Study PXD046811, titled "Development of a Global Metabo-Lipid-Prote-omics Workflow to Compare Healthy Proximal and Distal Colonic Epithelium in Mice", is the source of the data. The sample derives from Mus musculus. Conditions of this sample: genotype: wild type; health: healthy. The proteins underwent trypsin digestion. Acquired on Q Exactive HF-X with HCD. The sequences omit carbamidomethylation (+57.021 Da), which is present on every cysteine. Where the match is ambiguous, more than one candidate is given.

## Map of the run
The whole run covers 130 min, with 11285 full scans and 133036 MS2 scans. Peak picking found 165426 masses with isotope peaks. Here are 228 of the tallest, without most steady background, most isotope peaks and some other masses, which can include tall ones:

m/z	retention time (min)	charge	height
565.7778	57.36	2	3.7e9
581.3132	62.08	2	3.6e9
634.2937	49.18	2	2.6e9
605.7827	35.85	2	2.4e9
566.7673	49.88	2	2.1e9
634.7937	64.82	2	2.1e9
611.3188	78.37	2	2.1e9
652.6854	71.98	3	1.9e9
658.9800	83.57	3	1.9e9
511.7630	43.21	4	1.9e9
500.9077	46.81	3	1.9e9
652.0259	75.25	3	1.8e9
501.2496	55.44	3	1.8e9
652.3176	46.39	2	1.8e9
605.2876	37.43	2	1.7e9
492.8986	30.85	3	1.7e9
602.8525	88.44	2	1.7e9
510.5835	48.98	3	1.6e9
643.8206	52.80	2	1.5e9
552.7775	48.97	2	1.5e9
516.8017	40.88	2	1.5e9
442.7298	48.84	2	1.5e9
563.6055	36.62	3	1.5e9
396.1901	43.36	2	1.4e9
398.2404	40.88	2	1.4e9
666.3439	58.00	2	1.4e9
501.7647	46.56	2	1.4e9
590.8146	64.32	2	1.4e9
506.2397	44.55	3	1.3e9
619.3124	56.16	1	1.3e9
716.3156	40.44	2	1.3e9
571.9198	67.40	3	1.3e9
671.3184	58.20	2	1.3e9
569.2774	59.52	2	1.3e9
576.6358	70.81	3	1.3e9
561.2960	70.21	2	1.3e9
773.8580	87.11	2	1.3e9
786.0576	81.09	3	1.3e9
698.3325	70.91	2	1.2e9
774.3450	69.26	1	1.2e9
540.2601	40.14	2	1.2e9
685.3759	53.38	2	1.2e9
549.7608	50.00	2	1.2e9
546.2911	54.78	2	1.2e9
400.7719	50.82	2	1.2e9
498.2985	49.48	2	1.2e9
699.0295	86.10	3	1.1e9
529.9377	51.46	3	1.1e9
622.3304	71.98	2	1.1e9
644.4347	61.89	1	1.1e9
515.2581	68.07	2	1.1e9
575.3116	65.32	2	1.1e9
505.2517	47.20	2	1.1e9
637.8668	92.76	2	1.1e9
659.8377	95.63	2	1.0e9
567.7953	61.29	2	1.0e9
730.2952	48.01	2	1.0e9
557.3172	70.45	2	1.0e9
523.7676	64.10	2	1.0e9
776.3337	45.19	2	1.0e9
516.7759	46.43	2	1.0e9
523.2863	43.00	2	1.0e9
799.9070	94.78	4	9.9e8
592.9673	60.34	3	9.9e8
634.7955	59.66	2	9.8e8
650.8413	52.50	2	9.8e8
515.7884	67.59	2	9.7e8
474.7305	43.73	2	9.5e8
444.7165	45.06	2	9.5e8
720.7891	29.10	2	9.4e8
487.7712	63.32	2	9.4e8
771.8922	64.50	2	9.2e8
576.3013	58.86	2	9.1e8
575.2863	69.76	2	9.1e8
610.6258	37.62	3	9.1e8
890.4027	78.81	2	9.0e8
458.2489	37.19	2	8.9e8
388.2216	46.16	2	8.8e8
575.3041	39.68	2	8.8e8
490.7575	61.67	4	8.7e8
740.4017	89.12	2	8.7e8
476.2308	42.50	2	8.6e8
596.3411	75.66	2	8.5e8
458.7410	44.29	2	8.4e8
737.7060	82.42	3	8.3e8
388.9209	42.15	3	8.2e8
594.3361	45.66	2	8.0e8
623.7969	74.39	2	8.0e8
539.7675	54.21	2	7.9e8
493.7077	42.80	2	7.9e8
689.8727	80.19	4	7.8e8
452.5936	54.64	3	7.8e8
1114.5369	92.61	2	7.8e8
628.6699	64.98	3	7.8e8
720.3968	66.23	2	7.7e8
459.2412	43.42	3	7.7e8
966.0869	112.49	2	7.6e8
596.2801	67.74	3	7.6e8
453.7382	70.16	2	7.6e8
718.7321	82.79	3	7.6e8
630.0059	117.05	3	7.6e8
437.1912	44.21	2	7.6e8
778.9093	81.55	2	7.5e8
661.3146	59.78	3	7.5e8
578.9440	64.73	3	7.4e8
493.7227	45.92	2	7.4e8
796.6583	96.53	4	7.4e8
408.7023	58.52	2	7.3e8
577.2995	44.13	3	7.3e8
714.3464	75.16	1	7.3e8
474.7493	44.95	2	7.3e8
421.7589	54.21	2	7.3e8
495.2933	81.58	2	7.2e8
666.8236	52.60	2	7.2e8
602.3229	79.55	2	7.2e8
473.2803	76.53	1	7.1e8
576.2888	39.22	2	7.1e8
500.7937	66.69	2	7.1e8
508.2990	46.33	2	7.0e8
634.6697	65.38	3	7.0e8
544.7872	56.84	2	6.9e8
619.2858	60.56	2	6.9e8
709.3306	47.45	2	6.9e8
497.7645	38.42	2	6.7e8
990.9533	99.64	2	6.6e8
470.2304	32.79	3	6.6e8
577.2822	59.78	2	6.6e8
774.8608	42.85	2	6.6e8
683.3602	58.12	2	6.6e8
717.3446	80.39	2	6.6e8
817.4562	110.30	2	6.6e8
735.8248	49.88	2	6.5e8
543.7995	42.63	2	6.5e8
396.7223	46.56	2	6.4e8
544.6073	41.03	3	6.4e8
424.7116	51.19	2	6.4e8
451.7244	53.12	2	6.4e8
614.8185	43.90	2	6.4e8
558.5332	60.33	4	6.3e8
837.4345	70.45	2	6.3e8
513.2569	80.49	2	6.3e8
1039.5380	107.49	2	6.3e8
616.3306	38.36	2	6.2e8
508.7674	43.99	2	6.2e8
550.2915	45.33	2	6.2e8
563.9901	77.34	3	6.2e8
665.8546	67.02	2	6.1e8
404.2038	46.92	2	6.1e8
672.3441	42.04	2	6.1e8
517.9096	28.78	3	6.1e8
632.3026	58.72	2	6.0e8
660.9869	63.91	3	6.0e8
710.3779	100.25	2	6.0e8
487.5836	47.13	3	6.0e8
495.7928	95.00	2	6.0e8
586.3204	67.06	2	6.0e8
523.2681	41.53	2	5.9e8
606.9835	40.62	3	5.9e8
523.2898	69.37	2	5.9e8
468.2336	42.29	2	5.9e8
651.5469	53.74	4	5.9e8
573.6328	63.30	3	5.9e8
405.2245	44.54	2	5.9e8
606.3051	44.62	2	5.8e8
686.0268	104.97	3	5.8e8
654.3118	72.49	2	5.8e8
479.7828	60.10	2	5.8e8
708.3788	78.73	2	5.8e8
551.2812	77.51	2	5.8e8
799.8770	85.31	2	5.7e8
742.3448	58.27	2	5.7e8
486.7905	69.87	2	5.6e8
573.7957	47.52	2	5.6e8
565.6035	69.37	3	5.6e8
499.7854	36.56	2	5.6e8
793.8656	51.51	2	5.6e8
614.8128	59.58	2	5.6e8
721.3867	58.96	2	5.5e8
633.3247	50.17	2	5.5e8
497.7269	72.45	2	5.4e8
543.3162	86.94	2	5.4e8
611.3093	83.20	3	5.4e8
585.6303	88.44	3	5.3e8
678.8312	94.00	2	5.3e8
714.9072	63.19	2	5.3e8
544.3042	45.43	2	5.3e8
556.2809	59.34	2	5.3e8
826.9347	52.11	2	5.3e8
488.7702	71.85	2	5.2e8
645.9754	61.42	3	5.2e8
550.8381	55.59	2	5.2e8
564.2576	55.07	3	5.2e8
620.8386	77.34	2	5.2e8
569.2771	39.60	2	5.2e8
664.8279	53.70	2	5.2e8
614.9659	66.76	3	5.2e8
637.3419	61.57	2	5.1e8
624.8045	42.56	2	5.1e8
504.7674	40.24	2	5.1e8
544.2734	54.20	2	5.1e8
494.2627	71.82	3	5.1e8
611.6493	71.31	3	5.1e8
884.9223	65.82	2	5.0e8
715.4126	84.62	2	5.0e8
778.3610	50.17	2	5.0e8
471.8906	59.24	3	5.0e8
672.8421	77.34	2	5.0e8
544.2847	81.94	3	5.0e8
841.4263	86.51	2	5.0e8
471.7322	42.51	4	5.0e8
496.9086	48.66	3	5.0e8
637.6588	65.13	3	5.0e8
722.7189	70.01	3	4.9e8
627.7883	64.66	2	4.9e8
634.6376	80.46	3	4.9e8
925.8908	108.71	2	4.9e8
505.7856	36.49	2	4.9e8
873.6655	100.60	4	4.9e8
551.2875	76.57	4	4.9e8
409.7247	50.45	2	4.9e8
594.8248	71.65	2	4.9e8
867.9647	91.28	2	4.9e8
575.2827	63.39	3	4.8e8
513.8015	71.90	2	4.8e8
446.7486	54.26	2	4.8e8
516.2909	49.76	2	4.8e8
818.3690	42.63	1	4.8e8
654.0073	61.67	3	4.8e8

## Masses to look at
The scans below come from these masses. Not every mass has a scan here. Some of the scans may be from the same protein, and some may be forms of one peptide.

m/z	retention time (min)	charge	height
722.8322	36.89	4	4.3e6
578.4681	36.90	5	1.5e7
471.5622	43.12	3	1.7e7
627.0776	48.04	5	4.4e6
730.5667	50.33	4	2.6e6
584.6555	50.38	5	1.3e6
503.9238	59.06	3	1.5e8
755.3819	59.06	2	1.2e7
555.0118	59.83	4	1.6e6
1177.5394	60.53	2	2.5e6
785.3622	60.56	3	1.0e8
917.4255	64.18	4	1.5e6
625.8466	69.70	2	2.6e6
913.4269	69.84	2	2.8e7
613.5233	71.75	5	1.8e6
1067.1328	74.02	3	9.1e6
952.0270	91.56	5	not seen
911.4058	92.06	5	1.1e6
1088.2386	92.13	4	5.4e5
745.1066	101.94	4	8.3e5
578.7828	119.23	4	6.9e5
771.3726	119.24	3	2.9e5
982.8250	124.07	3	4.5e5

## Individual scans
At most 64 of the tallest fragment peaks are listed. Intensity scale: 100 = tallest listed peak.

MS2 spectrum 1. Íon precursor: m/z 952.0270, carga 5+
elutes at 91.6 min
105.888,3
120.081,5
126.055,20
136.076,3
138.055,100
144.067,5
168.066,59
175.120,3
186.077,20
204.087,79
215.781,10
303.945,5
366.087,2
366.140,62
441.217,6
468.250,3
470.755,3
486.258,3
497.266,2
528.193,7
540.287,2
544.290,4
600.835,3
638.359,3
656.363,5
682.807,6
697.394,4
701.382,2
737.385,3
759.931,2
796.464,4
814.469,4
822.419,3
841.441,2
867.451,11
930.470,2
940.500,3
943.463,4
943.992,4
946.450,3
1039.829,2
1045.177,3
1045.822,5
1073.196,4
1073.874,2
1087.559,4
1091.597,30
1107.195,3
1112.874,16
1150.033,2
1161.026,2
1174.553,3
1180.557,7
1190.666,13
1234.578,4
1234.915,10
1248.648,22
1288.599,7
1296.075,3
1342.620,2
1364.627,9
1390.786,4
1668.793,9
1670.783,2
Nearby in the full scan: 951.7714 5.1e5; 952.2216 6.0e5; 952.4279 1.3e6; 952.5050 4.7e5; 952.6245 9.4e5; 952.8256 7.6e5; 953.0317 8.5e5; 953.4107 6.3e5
Putative peptide: RHAELSFVFLTDGVTGN[Glycan:HexNAc4Hex5]DSLEESVHSMR (confidence 0.90)
Fragment ions:
y1: 175.12
y10: 1174.55
b7: 841.44
b8: 940.50
b8²⁺: 470.76
b9: 1087.56
b9²⁺: 544.29
b10²⁺: 600.84
b13²⁺: 737.39
b26³⁺: 943.46
HexNAc fragment oxonium: 138.06
HexNAc fragment oxonium: 144.07
HexNAc-2H2O oxonium: 168.07
HexNAc-H2O oxonium: 186.08
HexNAc oxonium: 204.09
HexHexNAc oxonium: 366.14
Hex2HexNAc oxonium: 528.19
Y0³⁺: 1045.18
Y1³⁺: 1112.87
Y2³⁺: 1180.56
Y3³⁺: 1234.58
Y4³⁺: 1288.60
Y5³⁺: 1342.62
Y1²⁺: 1668.79
imm(F): 120.08
Y3³⁺ 13C: 1234.92

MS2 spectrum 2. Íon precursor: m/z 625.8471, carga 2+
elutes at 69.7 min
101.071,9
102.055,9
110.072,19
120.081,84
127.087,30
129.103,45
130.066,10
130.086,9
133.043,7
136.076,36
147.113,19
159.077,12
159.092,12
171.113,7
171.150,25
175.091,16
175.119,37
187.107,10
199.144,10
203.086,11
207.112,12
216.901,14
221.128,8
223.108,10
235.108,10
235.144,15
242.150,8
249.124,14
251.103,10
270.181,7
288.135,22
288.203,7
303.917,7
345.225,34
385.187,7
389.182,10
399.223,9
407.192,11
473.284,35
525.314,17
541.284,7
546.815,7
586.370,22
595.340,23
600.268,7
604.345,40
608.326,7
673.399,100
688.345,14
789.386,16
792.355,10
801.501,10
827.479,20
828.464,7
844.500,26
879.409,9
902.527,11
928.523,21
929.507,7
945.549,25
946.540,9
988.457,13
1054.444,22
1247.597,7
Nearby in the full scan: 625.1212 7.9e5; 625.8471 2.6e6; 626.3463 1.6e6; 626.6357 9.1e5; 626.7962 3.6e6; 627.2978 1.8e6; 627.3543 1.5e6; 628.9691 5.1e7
Putative peptide: ASFTK[Carbamyl]SLQGIR (confidence 0.90)
Fragment ions:
y1: 175.12
y2: 288.20
y3: 345.23
y4: 473.28
y5: 586.37
y6: 673.40
y7: 844.50
y8: 945.55
y9²⁺: 546.82
b2: 159.08
b4: 407.19
y7-NH3: 827.48
y8-NH3: 928.52
b3-H2O: 288.14
b4-H2O: 389.18
GI internal: 171.11
SF-CO internal: 207.11
FT-CO internal: 221.13
SF internal: 235.11
LQ internal: 242.15
FT internal: 249.12
imm(Q): 101.07
imm(F): 120.08

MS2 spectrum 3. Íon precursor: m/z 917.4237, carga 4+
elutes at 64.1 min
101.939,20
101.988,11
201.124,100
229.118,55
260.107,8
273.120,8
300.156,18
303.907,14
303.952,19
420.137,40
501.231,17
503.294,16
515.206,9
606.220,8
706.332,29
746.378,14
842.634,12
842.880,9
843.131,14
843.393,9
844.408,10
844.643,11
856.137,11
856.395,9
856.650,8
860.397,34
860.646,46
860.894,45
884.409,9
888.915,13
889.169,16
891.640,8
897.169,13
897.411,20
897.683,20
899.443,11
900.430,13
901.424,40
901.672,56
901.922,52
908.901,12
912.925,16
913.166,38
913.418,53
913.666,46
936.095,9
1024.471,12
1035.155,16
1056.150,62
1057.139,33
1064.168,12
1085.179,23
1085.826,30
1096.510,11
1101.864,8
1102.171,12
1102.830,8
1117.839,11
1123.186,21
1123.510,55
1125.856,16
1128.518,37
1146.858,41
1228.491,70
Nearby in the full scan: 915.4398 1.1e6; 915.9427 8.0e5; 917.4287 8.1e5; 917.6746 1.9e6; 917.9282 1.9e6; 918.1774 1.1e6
Putative peptide: DIANSPHELYRN[Deamidated]NYATM[Oxidation]RPDSTEIDQDTINR (confidence 0.55) / DIANSPHELYRN[Deamidated]NYATMRP[Oxidation]DSTEIDQDTINR (confidence 0.25)
Fragment ions (top candidate):
y4: 503.29
y6: 746.38
y19²⁺: 1128.52
y22³⁺: 897.41
y26³⁺: 1056.15
y27³⁺: 1085.18
y28³⁺: 1123.19
y28⁴⁺: 842.63
y29³⁺: 1146.86
y29⁴⁺: 860.40
b2: 229.12
b3: 300.16
b5: 501.23
b12²⁺: 706.33
b24³⁺: 936.10
y7-H2O: 843.39
y19-CH4SO²⁺: 1096.51
b10-NH3: 1123.51
a2: 201.12
parent-CH4SO⁴⁺: 901.42
parent-H2O⁴⁺: 912.93
parent-NH3⁴⁺: 913.17
ANS internal: 273.12
y28⁴⁺ 13C: 842.88
y28⁴⁺ 13C2: 843.13
y29⁴⁺ 13C: 860.65
y29⁴⁺ 13C2: 860.89
parent-CH4SO⁴⁺ 13C: 901.67
parent-CH4SO⁴⁺ 13C2: 901.92
parent-NH3⁴⁺ 13C: 913.42
parent-NH3⁴⁺ 13C2: 913.67

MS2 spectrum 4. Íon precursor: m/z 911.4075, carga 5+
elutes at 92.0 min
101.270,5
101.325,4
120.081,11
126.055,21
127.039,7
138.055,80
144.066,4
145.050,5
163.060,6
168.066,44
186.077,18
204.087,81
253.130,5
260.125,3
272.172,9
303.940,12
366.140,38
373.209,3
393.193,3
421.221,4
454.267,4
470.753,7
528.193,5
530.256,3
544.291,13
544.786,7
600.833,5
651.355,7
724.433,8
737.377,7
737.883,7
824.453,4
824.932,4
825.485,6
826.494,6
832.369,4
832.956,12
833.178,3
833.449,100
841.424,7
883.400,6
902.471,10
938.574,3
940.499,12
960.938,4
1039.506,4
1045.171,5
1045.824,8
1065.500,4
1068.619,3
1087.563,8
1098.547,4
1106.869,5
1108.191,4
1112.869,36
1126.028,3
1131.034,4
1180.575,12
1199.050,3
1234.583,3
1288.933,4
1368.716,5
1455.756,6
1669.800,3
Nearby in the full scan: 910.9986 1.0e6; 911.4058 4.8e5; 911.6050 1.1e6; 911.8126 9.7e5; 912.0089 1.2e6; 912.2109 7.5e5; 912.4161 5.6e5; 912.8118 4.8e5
Putative peptide: RHAELSFVFLTDGVTGN[Glycan:HexNAc3Hex5]DSLEESVHSMR (confidence 0.90)
Fragment ions:
y3: 393.19
y4: 530.26
b7: 841.42
b7²⁺: 421.22
b8: 940.50
b8²⁺: 470.75
b9: 1087.56
b9²⁺: 544.29
b10²⁺: 600.83
b11²⁺: 651.36
b13²⁺: 737.38
b13-H2O: 1455.76
HexNAc fragment oxonium: 138.06
HexNAc fragment oxonium: 144.07
HexNAc-2H2O oxonium: 168.07
HexNAc-H2O oxonium: 186.08
HexNAc oxonium: 204.09
HexHexNAc oxonium: 366.14
Hex2HexNAc oxonium: 528.19
Y0³⁺: 1045.17
Y1³⁺: 1112.87
Y2³⁺: 1180.58
Y3³⁺: 1234.58
imm(F): 120.08
b13²⁺ 13C: 737.88

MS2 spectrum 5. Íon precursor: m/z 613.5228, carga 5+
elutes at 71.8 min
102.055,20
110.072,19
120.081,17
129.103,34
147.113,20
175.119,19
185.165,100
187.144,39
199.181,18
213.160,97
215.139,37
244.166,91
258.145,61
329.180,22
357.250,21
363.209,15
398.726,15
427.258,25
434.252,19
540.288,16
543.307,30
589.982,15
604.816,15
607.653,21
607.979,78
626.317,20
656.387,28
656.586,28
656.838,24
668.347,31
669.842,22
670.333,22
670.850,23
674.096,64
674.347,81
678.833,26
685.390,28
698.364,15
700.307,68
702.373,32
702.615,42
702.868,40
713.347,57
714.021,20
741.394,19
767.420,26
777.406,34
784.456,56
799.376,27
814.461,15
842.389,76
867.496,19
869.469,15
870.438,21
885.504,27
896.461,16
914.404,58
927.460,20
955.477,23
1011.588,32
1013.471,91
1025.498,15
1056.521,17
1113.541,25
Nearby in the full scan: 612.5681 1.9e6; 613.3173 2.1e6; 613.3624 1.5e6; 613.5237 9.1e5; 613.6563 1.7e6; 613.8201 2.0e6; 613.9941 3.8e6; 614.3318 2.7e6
Putative peptide: SGLLAGDRLVEVNGENVEKETHQQVVSR (confidence 0.60)
Fragment ions:
y1: 175.12
y11²⁺: 670.85
y13²⁺: 777.41
y15²⁺: 870.44
y16²⁺: 927.46
b3: 258.15
imm(E): 102.06
imm(H): 110.07

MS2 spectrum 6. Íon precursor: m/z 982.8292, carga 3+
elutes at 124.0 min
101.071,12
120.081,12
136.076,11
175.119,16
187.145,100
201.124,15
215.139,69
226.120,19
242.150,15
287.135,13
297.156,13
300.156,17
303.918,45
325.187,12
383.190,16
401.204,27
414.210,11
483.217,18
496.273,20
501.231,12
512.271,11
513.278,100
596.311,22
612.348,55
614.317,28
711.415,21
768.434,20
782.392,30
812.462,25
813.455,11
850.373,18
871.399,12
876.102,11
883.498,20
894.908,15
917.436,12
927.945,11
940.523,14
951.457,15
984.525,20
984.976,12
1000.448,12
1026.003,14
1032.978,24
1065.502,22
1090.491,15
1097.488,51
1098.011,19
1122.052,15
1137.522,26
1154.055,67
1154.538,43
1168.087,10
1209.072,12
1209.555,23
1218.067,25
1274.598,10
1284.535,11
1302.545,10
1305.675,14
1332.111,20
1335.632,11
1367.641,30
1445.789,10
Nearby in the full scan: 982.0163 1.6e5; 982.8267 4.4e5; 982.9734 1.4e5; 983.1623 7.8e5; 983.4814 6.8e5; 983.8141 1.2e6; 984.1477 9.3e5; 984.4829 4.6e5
Putative peptide: unidentified

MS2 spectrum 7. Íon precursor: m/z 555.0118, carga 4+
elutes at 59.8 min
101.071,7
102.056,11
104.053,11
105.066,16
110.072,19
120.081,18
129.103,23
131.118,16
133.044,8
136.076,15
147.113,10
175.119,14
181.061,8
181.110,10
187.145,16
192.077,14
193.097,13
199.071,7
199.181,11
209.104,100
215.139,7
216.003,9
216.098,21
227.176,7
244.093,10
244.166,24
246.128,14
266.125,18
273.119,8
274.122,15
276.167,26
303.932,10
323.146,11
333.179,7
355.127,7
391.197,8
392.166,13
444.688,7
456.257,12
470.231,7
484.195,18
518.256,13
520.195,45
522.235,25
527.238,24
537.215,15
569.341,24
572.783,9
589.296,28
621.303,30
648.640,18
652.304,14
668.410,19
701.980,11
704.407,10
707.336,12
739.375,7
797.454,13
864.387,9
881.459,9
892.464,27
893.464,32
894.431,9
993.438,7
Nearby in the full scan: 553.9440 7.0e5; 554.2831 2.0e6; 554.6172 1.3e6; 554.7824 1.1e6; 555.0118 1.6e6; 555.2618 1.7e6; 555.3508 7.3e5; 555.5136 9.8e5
Putative peptide: LCCLEKGPN[Deamidated]GYGFHLHGEK (confidence 0.70)
Fragment ions:
y1: 147.11
y3: 333.18
y4: 470.23
y10²⁺: 572.78
y13²⁺: 707.34
y17³⁺: 648.64
y18³⁺: 701.98
b2: 274.12
y1-H2O: 129.10
a2: 246.13
imm(E): 102.06
imm(H): 110.07
imm(F): 120.08
imm(C(cam)): 133.04
imm(Y): 136.08

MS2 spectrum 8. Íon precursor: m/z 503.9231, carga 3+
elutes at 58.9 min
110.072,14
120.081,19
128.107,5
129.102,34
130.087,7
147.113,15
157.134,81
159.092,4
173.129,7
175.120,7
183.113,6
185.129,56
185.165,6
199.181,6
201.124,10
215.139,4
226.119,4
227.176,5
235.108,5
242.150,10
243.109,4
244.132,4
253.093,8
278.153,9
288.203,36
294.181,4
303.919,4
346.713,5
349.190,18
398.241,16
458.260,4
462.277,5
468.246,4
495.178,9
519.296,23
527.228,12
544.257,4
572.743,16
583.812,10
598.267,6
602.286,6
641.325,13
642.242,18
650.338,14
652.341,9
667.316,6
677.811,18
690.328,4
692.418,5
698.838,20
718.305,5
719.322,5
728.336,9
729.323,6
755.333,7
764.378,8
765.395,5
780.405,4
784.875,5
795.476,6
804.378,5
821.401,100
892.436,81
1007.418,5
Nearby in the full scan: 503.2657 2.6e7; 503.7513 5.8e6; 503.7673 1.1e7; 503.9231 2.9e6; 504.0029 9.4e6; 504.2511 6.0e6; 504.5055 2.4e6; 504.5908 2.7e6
Putative peptide: LDDERVNSLSSFK (confidence 0.99)
Fragment ions:
y1: 147.11
y2: 294.18
y4: 468.25
y9²⁺: 519.30
y10²⁺: 583.81
y11²⁺: 641.33
y12²⁺: 698.84
y1-H2O: 129.10
y1-NH3: 130.09
y12-NH3²⁺: 690.33
a2: 201.12
imm(F): 120.08
Likely also present: IAGNMGLAMK/2 at m/z 503.27, with b2 185.13, b3 242.15, y2 278.15, y3 349.19, y4 462.28, b6 544.26, y6 650.34, y7 764.38, y8 821.40, y9 892.44

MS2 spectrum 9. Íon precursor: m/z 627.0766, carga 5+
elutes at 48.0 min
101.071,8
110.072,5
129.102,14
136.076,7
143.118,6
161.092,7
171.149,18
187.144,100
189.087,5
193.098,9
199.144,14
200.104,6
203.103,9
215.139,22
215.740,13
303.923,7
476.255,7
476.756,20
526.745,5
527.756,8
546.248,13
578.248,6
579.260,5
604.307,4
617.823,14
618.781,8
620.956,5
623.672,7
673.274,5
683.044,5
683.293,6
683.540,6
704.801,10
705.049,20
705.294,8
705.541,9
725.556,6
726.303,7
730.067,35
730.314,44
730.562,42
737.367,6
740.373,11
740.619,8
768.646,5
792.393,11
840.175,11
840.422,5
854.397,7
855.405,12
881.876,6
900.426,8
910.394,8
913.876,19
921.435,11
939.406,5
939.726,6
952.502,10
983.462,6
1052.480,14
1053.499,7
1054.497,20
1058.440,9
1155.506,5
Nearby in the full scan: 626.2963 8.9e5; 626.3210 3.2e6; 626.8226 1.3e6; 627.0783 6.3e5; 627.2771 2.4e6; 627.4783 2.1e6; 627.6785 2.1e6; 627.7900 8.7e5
Putative peptide: TLTSGGHAEHEGKPYCNHPCYS[Dehydrated]AM[Oxidation]FGPK (confidence 0.25) / TLTSGGHAEHEGKPYCNHPCYS[Dehydrated]AMFGP[Oxidation]K (confidence 0.05)
Fragment ions (top candidate):
y9: 1058.44
y10: 1155.51
y10²⁺: 578.25
y15²⁺: 913.88
y24³⁺: 910.39
y25³⁺: 939.41
b2: 215.14
b9: 854.40
y1-H2O: 129.10
y15-CH4SO²⁺: 881.88
a2: 187.14
parent-NH3⁵⁺: 623.67
imm(H): 110.07
imm(Y): 136.08

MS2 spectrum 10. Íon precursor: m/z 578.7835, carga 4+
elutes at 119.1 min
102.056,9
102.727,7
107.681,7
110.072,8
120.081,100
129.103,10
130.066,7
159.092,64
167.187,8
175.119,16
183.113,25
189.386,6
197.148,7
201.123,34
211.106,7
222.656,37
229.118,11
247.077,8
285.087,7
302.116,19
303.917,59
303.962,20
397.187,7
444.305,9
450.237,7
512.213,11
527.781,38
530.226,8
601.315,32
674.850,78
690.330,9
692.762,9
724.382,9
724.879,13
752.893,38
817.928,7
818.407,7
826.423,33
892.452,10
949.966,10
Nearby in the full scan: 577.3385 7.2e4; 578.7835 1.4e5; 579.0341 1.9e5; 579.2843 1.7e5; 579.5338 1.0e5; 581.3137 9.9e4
Putative peptide: EVWDMFGVFFFNHPDLRR (confidence 0.99)
Fragment ions:
y1: 175.12
y3: 444.31
y3²⁺: 222.66
y8²⁺: 527.78
y9²⁺: 601.32
y10²⁺: 674.85
y10³⁺: 450.24
y11²⁺: 724.38
y12²⁺: 752.89
y13²⁺: 826.42
b2: 229.12
b4: 530.23
b2-H2O: 211.11
b3-H2O: 397.19
b4-H2O: 512.21
a1: 102.06
a2: 201.12
DM internal: 247.08
WD internal: 302.12
imm(H): 110.07
imm(F): 120.08
imm(W): 159.09
y11²⁺ 13C: 724.88

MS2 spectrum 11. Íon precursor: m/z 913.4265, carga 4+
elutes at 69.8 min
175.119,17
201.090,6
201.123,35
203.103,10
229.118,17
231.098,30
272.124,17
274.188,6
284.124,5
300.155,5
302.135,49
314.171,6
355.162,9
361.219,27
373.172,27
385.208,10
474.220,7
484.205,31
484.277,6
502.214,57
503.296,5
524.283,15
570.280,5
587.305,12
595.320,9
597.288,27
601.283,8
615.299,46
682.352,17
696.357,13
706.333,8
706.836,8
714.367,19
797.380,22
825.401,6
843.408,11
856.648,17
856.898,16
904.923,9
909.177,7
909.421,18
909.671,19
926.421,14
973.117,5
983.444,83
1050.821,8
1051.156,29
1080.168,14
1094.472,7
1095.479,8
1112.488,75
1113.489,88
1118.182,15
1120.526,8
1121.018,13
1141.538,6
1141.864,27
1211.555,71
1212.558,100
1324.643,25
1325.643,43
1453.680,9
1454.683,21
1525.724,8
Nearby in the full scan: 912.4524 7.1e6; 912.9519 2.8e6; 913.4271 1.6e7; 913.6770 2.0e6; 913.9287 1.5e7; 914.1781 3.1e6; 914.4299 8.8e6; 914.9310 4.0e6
Putative peptide: DIAN[Deamidated]SPHELYRNNYATMRPDSTEIDQDTINR (confidence 0.50) / DIANSPHELYRN[Deamidated]NYATMRPDSTEIDQDTINR (confidence 0.30)
Fragment ions (top candidate):
y1: 175.12
y4: 503.30
y19²⁺: 1120.53
b2: 229.12
b3: 300.16
b5: 502.21
b12²⁺: 706.33
b13: 1525.72
y7-H2O: 843.41
b5-H2O: 484.21
a2: 201.12
a5: 474.22
parent-NH3⁴⁺: 909.18
b12²⁺ 13C: 706.84
parent-NH3⁴⁺ 13C: 909.42
parent-NH3⁴⁺ 13C2: 909.67
y19²⁺ 13C: 1121.02

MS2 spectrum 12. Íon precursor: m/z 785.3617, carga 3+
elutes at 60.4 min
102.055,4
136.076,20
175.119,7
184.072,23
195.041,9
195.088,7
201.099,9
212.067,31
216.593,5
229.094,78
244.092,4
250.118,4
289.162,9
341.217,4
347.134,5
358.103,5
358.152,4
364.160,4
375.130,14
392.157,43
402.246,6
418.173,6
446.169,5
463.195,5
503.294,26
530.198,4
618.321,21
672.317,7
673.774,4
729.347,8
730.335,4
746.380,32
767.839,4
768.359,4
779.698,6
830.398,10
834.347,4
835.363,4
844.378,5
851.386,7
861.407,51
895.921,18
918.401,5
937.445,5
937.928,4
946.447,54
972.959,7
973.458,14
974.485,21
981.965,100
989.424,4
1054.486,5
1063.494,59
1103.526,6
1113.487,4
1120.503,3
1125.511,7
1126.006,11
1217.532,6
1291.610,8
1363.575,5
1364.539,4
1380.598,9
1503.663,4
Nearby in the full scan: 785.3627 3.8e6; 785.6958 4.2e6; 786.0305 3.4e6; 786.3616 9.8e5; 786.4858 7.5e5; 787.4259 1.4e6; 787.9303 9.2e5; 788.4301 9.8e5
Putative peptide: NNYATMRPDSTEIDQDTINR (confidence 0.99)
Fragment ions:
y1: 175.12
y2: 289.16
y3: 402.25
y4: 503.29
y5: 618.32
y6: 746.38
y7: 861.41
y8: 974.49
y9: 1103.53
y11: 1291.61
y14²⁺: 830.40
y15²⁺: 895.92
y16²⁺: 946.45
y17²⁺: 981.97
y18²⁺: 1063.49
b2: 229.09
b3: 392.16
b4: 463.20
b7: 851.39
b12: 1380.60
y6-NH3: 729.35
y7-NH3: 844.38
y16-H2O²⁺: 937.45
y16-NH3²⁺: 937.93
y17-H2O²⁺: 972.96
y17-NH3²⁺: 973.46
y18-H2O²⁺: 1054.49
b2-NH3: 212.07
b3-NH3: 375.13
b4-NH3: 446.17
b7-NH3: 834.35
b12-NH3: 1363.58
a2: 201.10
a3: 364.16
DQ internal: 244.09
imm(E): 102.06
imm(Y): 136.08

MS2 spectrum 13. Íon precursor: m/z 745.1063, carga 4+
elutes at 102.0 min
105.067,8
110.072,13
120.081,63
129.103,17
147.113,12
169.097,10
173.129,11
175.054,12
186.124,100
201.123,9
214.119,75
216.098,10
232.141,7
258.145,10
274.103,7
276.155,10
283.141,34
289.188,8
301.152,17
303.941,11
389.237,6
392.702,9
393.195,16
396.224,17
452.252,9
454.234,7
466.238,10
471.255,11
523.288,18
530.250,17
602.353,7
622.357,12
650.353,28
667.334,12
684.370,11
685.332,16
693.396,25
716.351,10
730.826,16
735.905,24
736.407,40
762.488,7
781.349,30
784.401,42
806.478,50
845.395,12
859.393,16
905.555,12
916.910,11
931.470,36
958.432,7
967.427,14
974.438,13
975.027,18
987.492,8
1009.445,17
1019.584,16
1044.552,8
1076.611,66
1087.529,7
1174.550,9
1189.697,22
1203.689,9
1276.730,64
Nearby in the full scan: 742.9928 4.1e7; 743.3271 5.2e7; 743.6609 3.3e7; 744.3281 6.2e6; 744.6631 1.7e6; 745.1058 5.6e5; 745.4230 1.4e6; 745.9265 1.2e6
Putative peptide: HAELSFVFLTDGVTGNDSLEESVHSMR (confidence 0.99)
Fragment ions:
y3: 393.20
y4: 530.25
y6: 716.35
y7: 845.40
y8: 974.44
y9: 1087.53
y10: 1174.55
y13²⁺: 730.83
y14²⁺: 781.35
y16²⁺: 859.39
y17²⁺: 916.91
y18²⁺: 967.43
b6: 685.33
b7: 784.40
b7²⁺: 392.70
b8: 931.47
b8²⁺: 466.24
b9: 1044.55
y18-H2O²⁺: 958.43
GVT internal: 258.15
TDG internal: 274.10
imm(H): 110.07
imm(F): 120.08
Likely also present: NVSLGNVLAVAYAAK/2 at m/z 745.42, with y1 147.11, b2 214.12, y3 289.19, b3 301.15, y4 452.25, b5 471.26, y5 523.29, y6 622.36, b7 684.37, y7 693.40, y8 806.48, y10 1019.58, y11 1076.61, y12 1189.70, y13 1276.73

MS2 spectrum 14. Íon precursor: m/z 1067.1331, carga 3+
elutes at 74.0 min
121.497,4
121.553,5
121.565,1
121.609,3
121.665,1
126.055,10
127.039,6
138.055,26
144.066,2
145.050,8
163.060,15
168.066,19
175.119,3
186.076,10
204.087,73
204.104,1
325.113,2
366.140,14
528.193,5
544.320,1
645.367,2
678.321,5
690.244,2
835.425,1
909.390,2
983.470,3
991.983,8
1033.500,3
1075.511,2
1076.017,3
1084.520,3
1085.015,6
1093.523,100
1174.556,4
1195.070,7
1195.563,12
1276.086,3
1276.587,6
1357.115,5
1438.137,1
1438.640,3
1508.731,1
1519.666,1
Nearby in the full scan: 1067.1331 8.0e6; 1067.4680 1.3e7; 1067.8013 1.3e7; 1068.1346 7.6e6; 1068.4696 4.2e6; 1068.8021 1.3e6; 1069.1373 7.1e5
Putative peptide: RGTFTDCALAN[Glycan:HexNAc2Hex5]MTQQIR (confidence 0.90)
Fragment ions:
y1: 175.12
y4: 544.32
y5: 645.37
b6: 678.32
b8: 909.39
HexNAc fragment oxonium: 138.06
HexNAc fragment oxonium: 144.07
HexNAc-2H2O oxonium: 168.07
HexNAc-H2O oxonium: 186.08
HexNAc oxonium: 204.09
HexHexNAc oxonium: 366.14
Hex2HexNAc oxonium: 528.19
Y0²⁺: 991.98
Y2²⁺: 1195.07
Y3²⁺: 1276.09
Y4²⁺: 1357.12
Y5²⁺: 1438.14
Y2²⁺ 13C: 1195.56
Y3²⁺ 13C: 1276.59
Y5²⁺ 13C: 1438.64

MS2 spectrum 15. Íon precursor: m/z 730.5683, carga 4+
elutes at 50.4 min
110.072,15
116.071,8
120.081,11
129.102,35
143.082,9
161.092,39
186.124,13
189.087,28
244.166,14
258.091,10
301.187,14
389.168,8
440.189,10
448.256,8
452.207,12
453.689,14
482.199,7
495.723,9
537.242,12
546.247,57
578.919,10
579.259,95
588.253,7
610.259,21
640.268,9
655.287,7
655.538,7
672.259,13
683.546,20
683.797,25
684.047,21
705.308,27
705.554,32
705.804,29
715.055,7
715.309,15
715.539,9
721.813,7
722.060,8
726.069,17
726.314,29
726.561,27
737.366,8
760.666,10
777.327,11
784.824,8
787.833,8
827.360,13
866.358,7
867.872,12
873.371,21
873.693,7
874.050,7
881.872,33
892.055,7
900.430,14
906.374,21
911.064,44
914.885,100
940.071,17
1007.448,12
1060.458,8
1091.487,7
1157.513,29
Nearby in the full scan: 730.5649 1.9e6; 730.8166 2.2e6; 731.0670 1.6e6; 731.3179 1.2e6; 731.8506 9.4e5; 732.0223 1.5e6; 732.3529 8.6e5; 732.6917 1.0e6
Putative peptide: TSGGHAEHEGKPYCNHPCYSAMFGPK (confidence 0.99)
Fragment ions:
y2: 244.17
y3: 301.19
y4: 448.26
y7: 737.37
y8: 900.43
y9: 1060.46
y10: 1157.51
y10²⁺: 579.26
y13²⁺: 784.82
y14²⁺: 866.36
y15²⁺: 914.89
y15³⁺: 610.26
y17²⁺: 1007.45
y19³⁺: 760.67
y21³⁺: 827.36
y23³⁺: 892.06
y24³⁺: 911.06
y24⁴⁺: 683.55
y25³⁺: 940.07
y25⁴⁺: 705.31
b2: 189.09
b5: 440.19
b7: 640.27
b8: 777.33
b8²⁺: 389.17
b9: 906.37
b9²⁺: 453.69
b10²⁺: 482.20
b11: 1091.49
b11²⁺: 546.25
b16²⁺: 881.87
b16³⁺: 588.25
b23³⁺: 873.69
y1-H2O: 129.10
b11-H2O²⁺: 537.24
a2: 161.09
parent-H2O⁴⁺: 726.07
parent-NH3⁴⁺: 726.31
GK internal: 186.12
PC internal: 258.09
PYCNH internal: 672.26
imm(H): 110.07
imm(F): 120.08
y24⁴⁺ 13C: 683.80
y24⁴⁺ 13C2: 684.05
y25⁴⁺ 13C: 705.55
y25⁴⁺ 13C2: 705.80
parent-NH3⁴⁺ 13C: 726.56

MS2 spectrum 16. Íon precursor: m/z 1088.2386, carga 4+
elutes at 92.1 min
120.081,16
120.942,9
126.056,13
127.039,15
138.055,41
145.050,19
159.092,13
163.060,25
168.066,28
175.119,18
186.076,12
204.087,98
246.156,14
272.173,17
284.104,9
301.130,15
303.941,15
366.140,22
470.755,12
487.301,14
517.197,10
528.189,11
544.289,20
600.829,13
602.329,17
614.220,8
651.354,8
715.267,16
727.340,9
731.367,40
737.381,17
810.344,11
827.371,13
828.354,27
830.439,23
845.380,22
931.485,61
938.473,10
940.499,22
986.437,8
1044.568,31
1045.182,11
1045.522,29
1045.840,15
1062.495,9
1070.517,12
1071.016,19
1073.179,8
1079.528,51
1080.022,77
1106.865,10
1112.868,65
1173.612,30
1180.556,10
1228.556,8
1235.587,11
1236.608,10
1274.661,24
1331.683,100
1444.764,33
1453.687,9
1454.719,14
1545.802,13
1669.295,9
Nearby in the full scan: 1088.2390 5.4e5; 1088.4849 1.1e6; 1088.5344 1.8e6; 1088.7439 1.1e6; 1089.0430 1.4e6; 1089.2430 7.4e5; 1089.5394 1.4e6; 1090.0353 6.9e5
Putative peptide: RHAELSFVFLTDGVTGN[Glycan:HexNAc2Hex5]DSLEESVHSMR (confidence 0.90)
Fragment ions:
y1: 175.12
b8: 940.50
b8²⁺: 470.76
b9²⁺: 544.29
b10²⁺: 600.83
b11²⁺: 651.35
b13²⁺: 737.38
HexNAc fragment oxonium: 138.06
HexNAc-2H2O oxonium: 168.07
HexNAc-H2O oxonium: 186.08
HexNAc oxonium: 204.09
HexHexNAc oxonium: 366.14
Hex2HexNAc oxonium: 528.19
Y0³⁺: 1045.18
Y1³⁺: 1112.87
Y2³⁺: 1180.56
imm(F): 120.08
Y0³⁺ 13C: 1045.52

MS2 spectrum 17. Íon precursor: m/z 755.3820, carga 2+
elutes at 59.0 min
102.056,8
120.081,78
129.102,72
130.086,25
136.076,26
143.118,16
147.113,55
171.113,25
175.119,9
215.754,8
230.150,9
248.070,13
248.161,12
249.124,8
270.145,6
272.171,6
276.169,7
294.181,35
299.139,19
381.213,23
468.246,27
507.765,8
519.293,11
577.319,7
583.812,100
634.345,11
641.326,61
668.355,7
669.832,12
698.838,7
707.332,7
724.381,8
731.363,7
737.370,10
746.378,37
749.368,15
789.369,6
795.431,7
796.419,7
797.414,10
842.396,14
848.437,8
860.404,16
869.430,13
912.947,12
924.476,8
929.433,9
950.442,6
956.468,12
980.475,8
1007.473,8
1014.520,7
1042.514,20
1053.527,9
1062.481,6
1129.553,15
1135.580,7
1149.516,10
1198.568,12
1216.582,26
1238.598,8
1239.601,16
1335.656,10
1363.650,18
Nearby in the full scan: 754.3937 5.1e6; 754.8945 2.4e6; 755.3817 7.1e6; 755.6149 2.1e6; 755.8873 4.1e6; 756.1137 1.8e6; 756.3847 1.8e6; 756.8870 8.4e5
The same neutral mass as scan 8, in a different charge state and at about the same time. Shared peaks include scan 8's y1, y2, y4, y9²⁺, y10²⁺, y11²⁺ and y12²⁺.
Putative peptide: LDDERVNSLSSFK (confidence 0.99)
Fragment ions:
y1: 147.11
y2: 294.18
y3: 381.21
y4: 468.25
y6: 668.36
y9²⁺: 519.29
y10²⁺: 583.81
y11²⁺: 641.33
y12²⁺: 698.84
b7: 842.40
b8: 929.43
b9: 1042.51
b10: 1129.55
b11: 1216.58
b12: 1363.65
y1-H2O: 129.10
y1-NH3: 130.09
y2-H2O: 276.17
b11-H2O: 1198.57
a9: 1014.52
a12: 1335.66
parent-H2O²⁺: 746.38
imm(E): 102.06
imm(F): 120.08

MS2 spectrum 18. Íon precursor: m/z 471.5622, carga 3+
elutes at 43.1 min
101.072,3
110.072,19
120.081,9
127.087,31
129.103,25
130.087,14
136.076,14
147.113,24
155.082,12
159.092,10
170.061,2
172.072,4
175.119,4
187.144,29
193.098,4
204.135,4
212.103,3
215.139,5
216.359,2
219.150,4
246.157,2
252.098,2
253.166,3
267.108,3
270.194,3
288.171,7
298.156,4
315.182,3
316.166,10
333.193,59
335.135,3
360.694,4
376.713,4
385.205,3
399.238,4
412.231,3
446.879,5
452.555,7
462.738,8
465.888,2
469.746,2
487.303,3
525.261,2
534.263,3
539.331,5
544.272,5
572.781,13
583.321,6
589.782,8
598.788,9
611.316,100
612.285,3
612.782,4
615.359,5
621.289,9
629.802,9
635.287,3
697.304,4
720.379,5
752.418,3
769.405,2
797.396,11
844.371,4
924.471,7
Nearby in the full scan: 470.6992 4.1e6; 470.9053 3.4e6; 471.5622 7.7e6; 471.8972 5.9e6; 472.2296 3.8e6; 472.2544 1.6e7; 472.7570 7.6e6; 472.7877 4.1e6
Putative peptide: GPNGYGFHLHGEK (confidence 0.99)
Fragment ions:
y1: 147.11
y5: 583.32
y6: 720.38
y6²⁺: 360.69
y8: 924.47
y8²⁺: 462.74
y9²⁺: 544.27
y10²⁺: 572.78
y11²⁺: 629.80
y12³⁺: 452.56
b2: 155.08
y1-H2O: 129.10
y1-NH3: 130.09
y11-NH3²⁺: 621.29
b3-NH3: 252.10
a2: 127.09
parent-NH3³⁺: 465.89
NGY internal: 335.14
imm(H): 110.07
imm(F): 120.08
imm(Y): 136.08

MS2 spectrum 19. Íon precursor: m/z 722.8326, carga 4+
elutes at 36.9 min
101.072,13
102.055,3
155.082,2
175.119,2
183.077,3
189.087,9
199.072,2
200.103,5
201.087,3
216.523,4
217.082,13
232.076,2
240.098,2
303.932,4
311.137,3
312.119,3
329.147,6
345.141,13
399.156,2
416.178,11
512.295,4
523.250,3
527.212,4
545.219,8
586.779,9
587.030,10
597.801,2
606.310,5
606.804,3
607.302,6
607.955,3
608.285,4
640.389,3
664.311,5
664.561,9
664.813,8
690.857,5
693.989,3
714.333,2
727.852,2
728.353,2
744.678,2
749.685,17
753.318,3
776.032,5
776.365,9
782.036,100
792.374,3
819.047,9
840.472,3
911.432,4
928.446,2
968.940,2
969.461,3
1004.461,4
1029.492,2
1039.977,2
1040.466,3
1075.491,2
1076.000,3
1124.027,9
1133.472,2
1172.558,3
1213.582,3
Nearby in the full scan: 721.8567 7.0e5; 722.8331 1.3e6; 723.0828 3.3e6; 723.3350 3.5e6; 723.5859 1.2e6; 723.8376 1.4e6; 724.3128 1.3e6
Putative peptide: SEQAEPPAAADTHEAGDQNEAEKSHLR (confidence 0.99)
Fragment ions:
y1: 175.12
y4: 512.30
y5: 640.39
y7: 840.47
y10²⁺: 606.31
y13²⁺: 727.85
y14²⁺: 792.37
y16²⁺: 911.43
y16³⁺: 607.96
y17²⁺: 968.94
y18²⁺: 1004.46
y19²⁺: 1039.98
y20²⁺: 1075.49
y21²⁺: 1124.03
y21³⁺: 749.69
y22²⁺: 1172.56
y22³⁺: 782.04
b2: 217.08
b3: 345.14
b4: 416.18
b5: 545.22
y10-NH3²⁺: 597.80
b2-H2O: 199.07
b5-H2O: 527.21
a2: 189.09
AE-H2O internal: 183.08
QA internal: 200.10
AE internal: 201.09
EQA-H2O internal: 311.14
EQA internal: 329.15
PPAAAD internal: 523.25
imm(Q): 101.07
imm(E): 102.06
y16³⁺ 13C: 608.29
y13²⁺ 13C: 728.35
y20²⁺ 13C: 1076.00

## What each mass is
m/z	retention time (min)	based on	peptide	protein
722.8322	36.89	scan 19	SEQAEPPAAADTHEAGDQNEAEKSHLR	Nherf1
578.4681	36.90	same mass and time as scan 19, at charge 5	SEQAEPPAAADTHEAGDQNEAEKSHLR	Nherf1
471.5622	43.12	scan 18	GPNGYGFHLHGEK	Nherf1
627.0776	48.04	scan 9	TLTSGGHAEHEGKPYCNHPCYS[Dehydrated]AM[Oxidation]FGPK (only a guess)	Crip1, if the peptide is right
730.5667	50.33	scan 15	TSGGHAEHEGKPYCNHPCYSAMFGPK	Crip1
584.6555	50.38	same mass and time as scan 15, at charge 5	TSGGHAEHEGKPYCNHPCYSAMFGPK	Crip1
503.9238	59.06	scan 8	LDDERVNSLSSFK	Col6a2
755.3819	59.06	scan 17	LDDERVNSLSSFK	Col6a2
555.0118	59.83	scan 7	LCCLEKGPN[Deamidated]GYGFHLHGEK (uncertain)	Nherf1, if the peptide is right
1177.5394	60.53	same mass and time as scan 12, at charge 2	NNYATMRPDSTEIDQDTINR	Col6a2
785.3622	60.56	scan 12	NNYATMRPDSTEIDQDTINR	Col6a2
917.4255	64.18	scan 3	DIANSPHELYRN[Deamidated]NYATM[Oxidation]RPDSTEIDQDTINR (uncertain)	Col6a2, if the peptide is right
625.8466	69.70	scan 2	ASFTK[Carbamyl]SLQGIR	Col6a2
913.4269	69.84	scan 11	DIAN[Deamidated]SPHELYRNNYATMRPDSTEIDQDTINR (uncertain)	Col6a2, if the peptide is right
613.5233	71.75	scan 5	SGLLAGDRLVEVNGENVEKETHQQVVSR (uncertain)	Nherf1, if the peptide is right
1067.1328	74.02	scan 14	RGTFTDCALAN[Glycan:HexNAc2Hex5]MTQQIR	Col6a2
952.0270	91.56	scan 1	RHAELSFVFLTDGVTGN[Glycan:HexNAc4Hex5]DSLEESVHSMR	Col6a2
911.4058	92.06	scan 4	RHAELSFVFLTDGVTGN[Glycan:HexNAc3Hex5]DSLEESVHSMR	Col6a2
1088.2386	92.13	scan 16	RHAELSFVFLTDGVTGN[Glycan:HexNAc2Hex5]DSLEESVHSMR	Col6a2
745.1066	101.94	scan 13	HAELSFVFLTDGVTGNDSLEESVHSMR	Col6a2
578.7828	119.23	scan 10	EVWDMFGVFFFNHPDLRR	Ndufs3
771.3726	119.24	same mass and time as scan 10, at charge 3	EVWDMFGVFFFNHPDLRR	Ndufs3
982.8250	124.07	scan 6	no label	-

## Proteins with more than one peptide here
- Scans 1, 2, 4, 8, 12, 13, 14, 16 and 17: 6 peptides of Collagen alpha-2(VI) chain (Col6a2, Q02788). These scans cover residues 131-141, 145-161, 229-248, 691-703 and 953-980 of its 1034 residues. Scans 3 and 11 may belong here too.
- Scans 18 and 19: 2 peptides of Na(+)/H(+) exchange regulatory cofactor NHE-RF1 (Nherf1, P70441). These scans cover residues 20-32 and 117-143 of its 355 residues. Scans 5 and 7 may belong here too.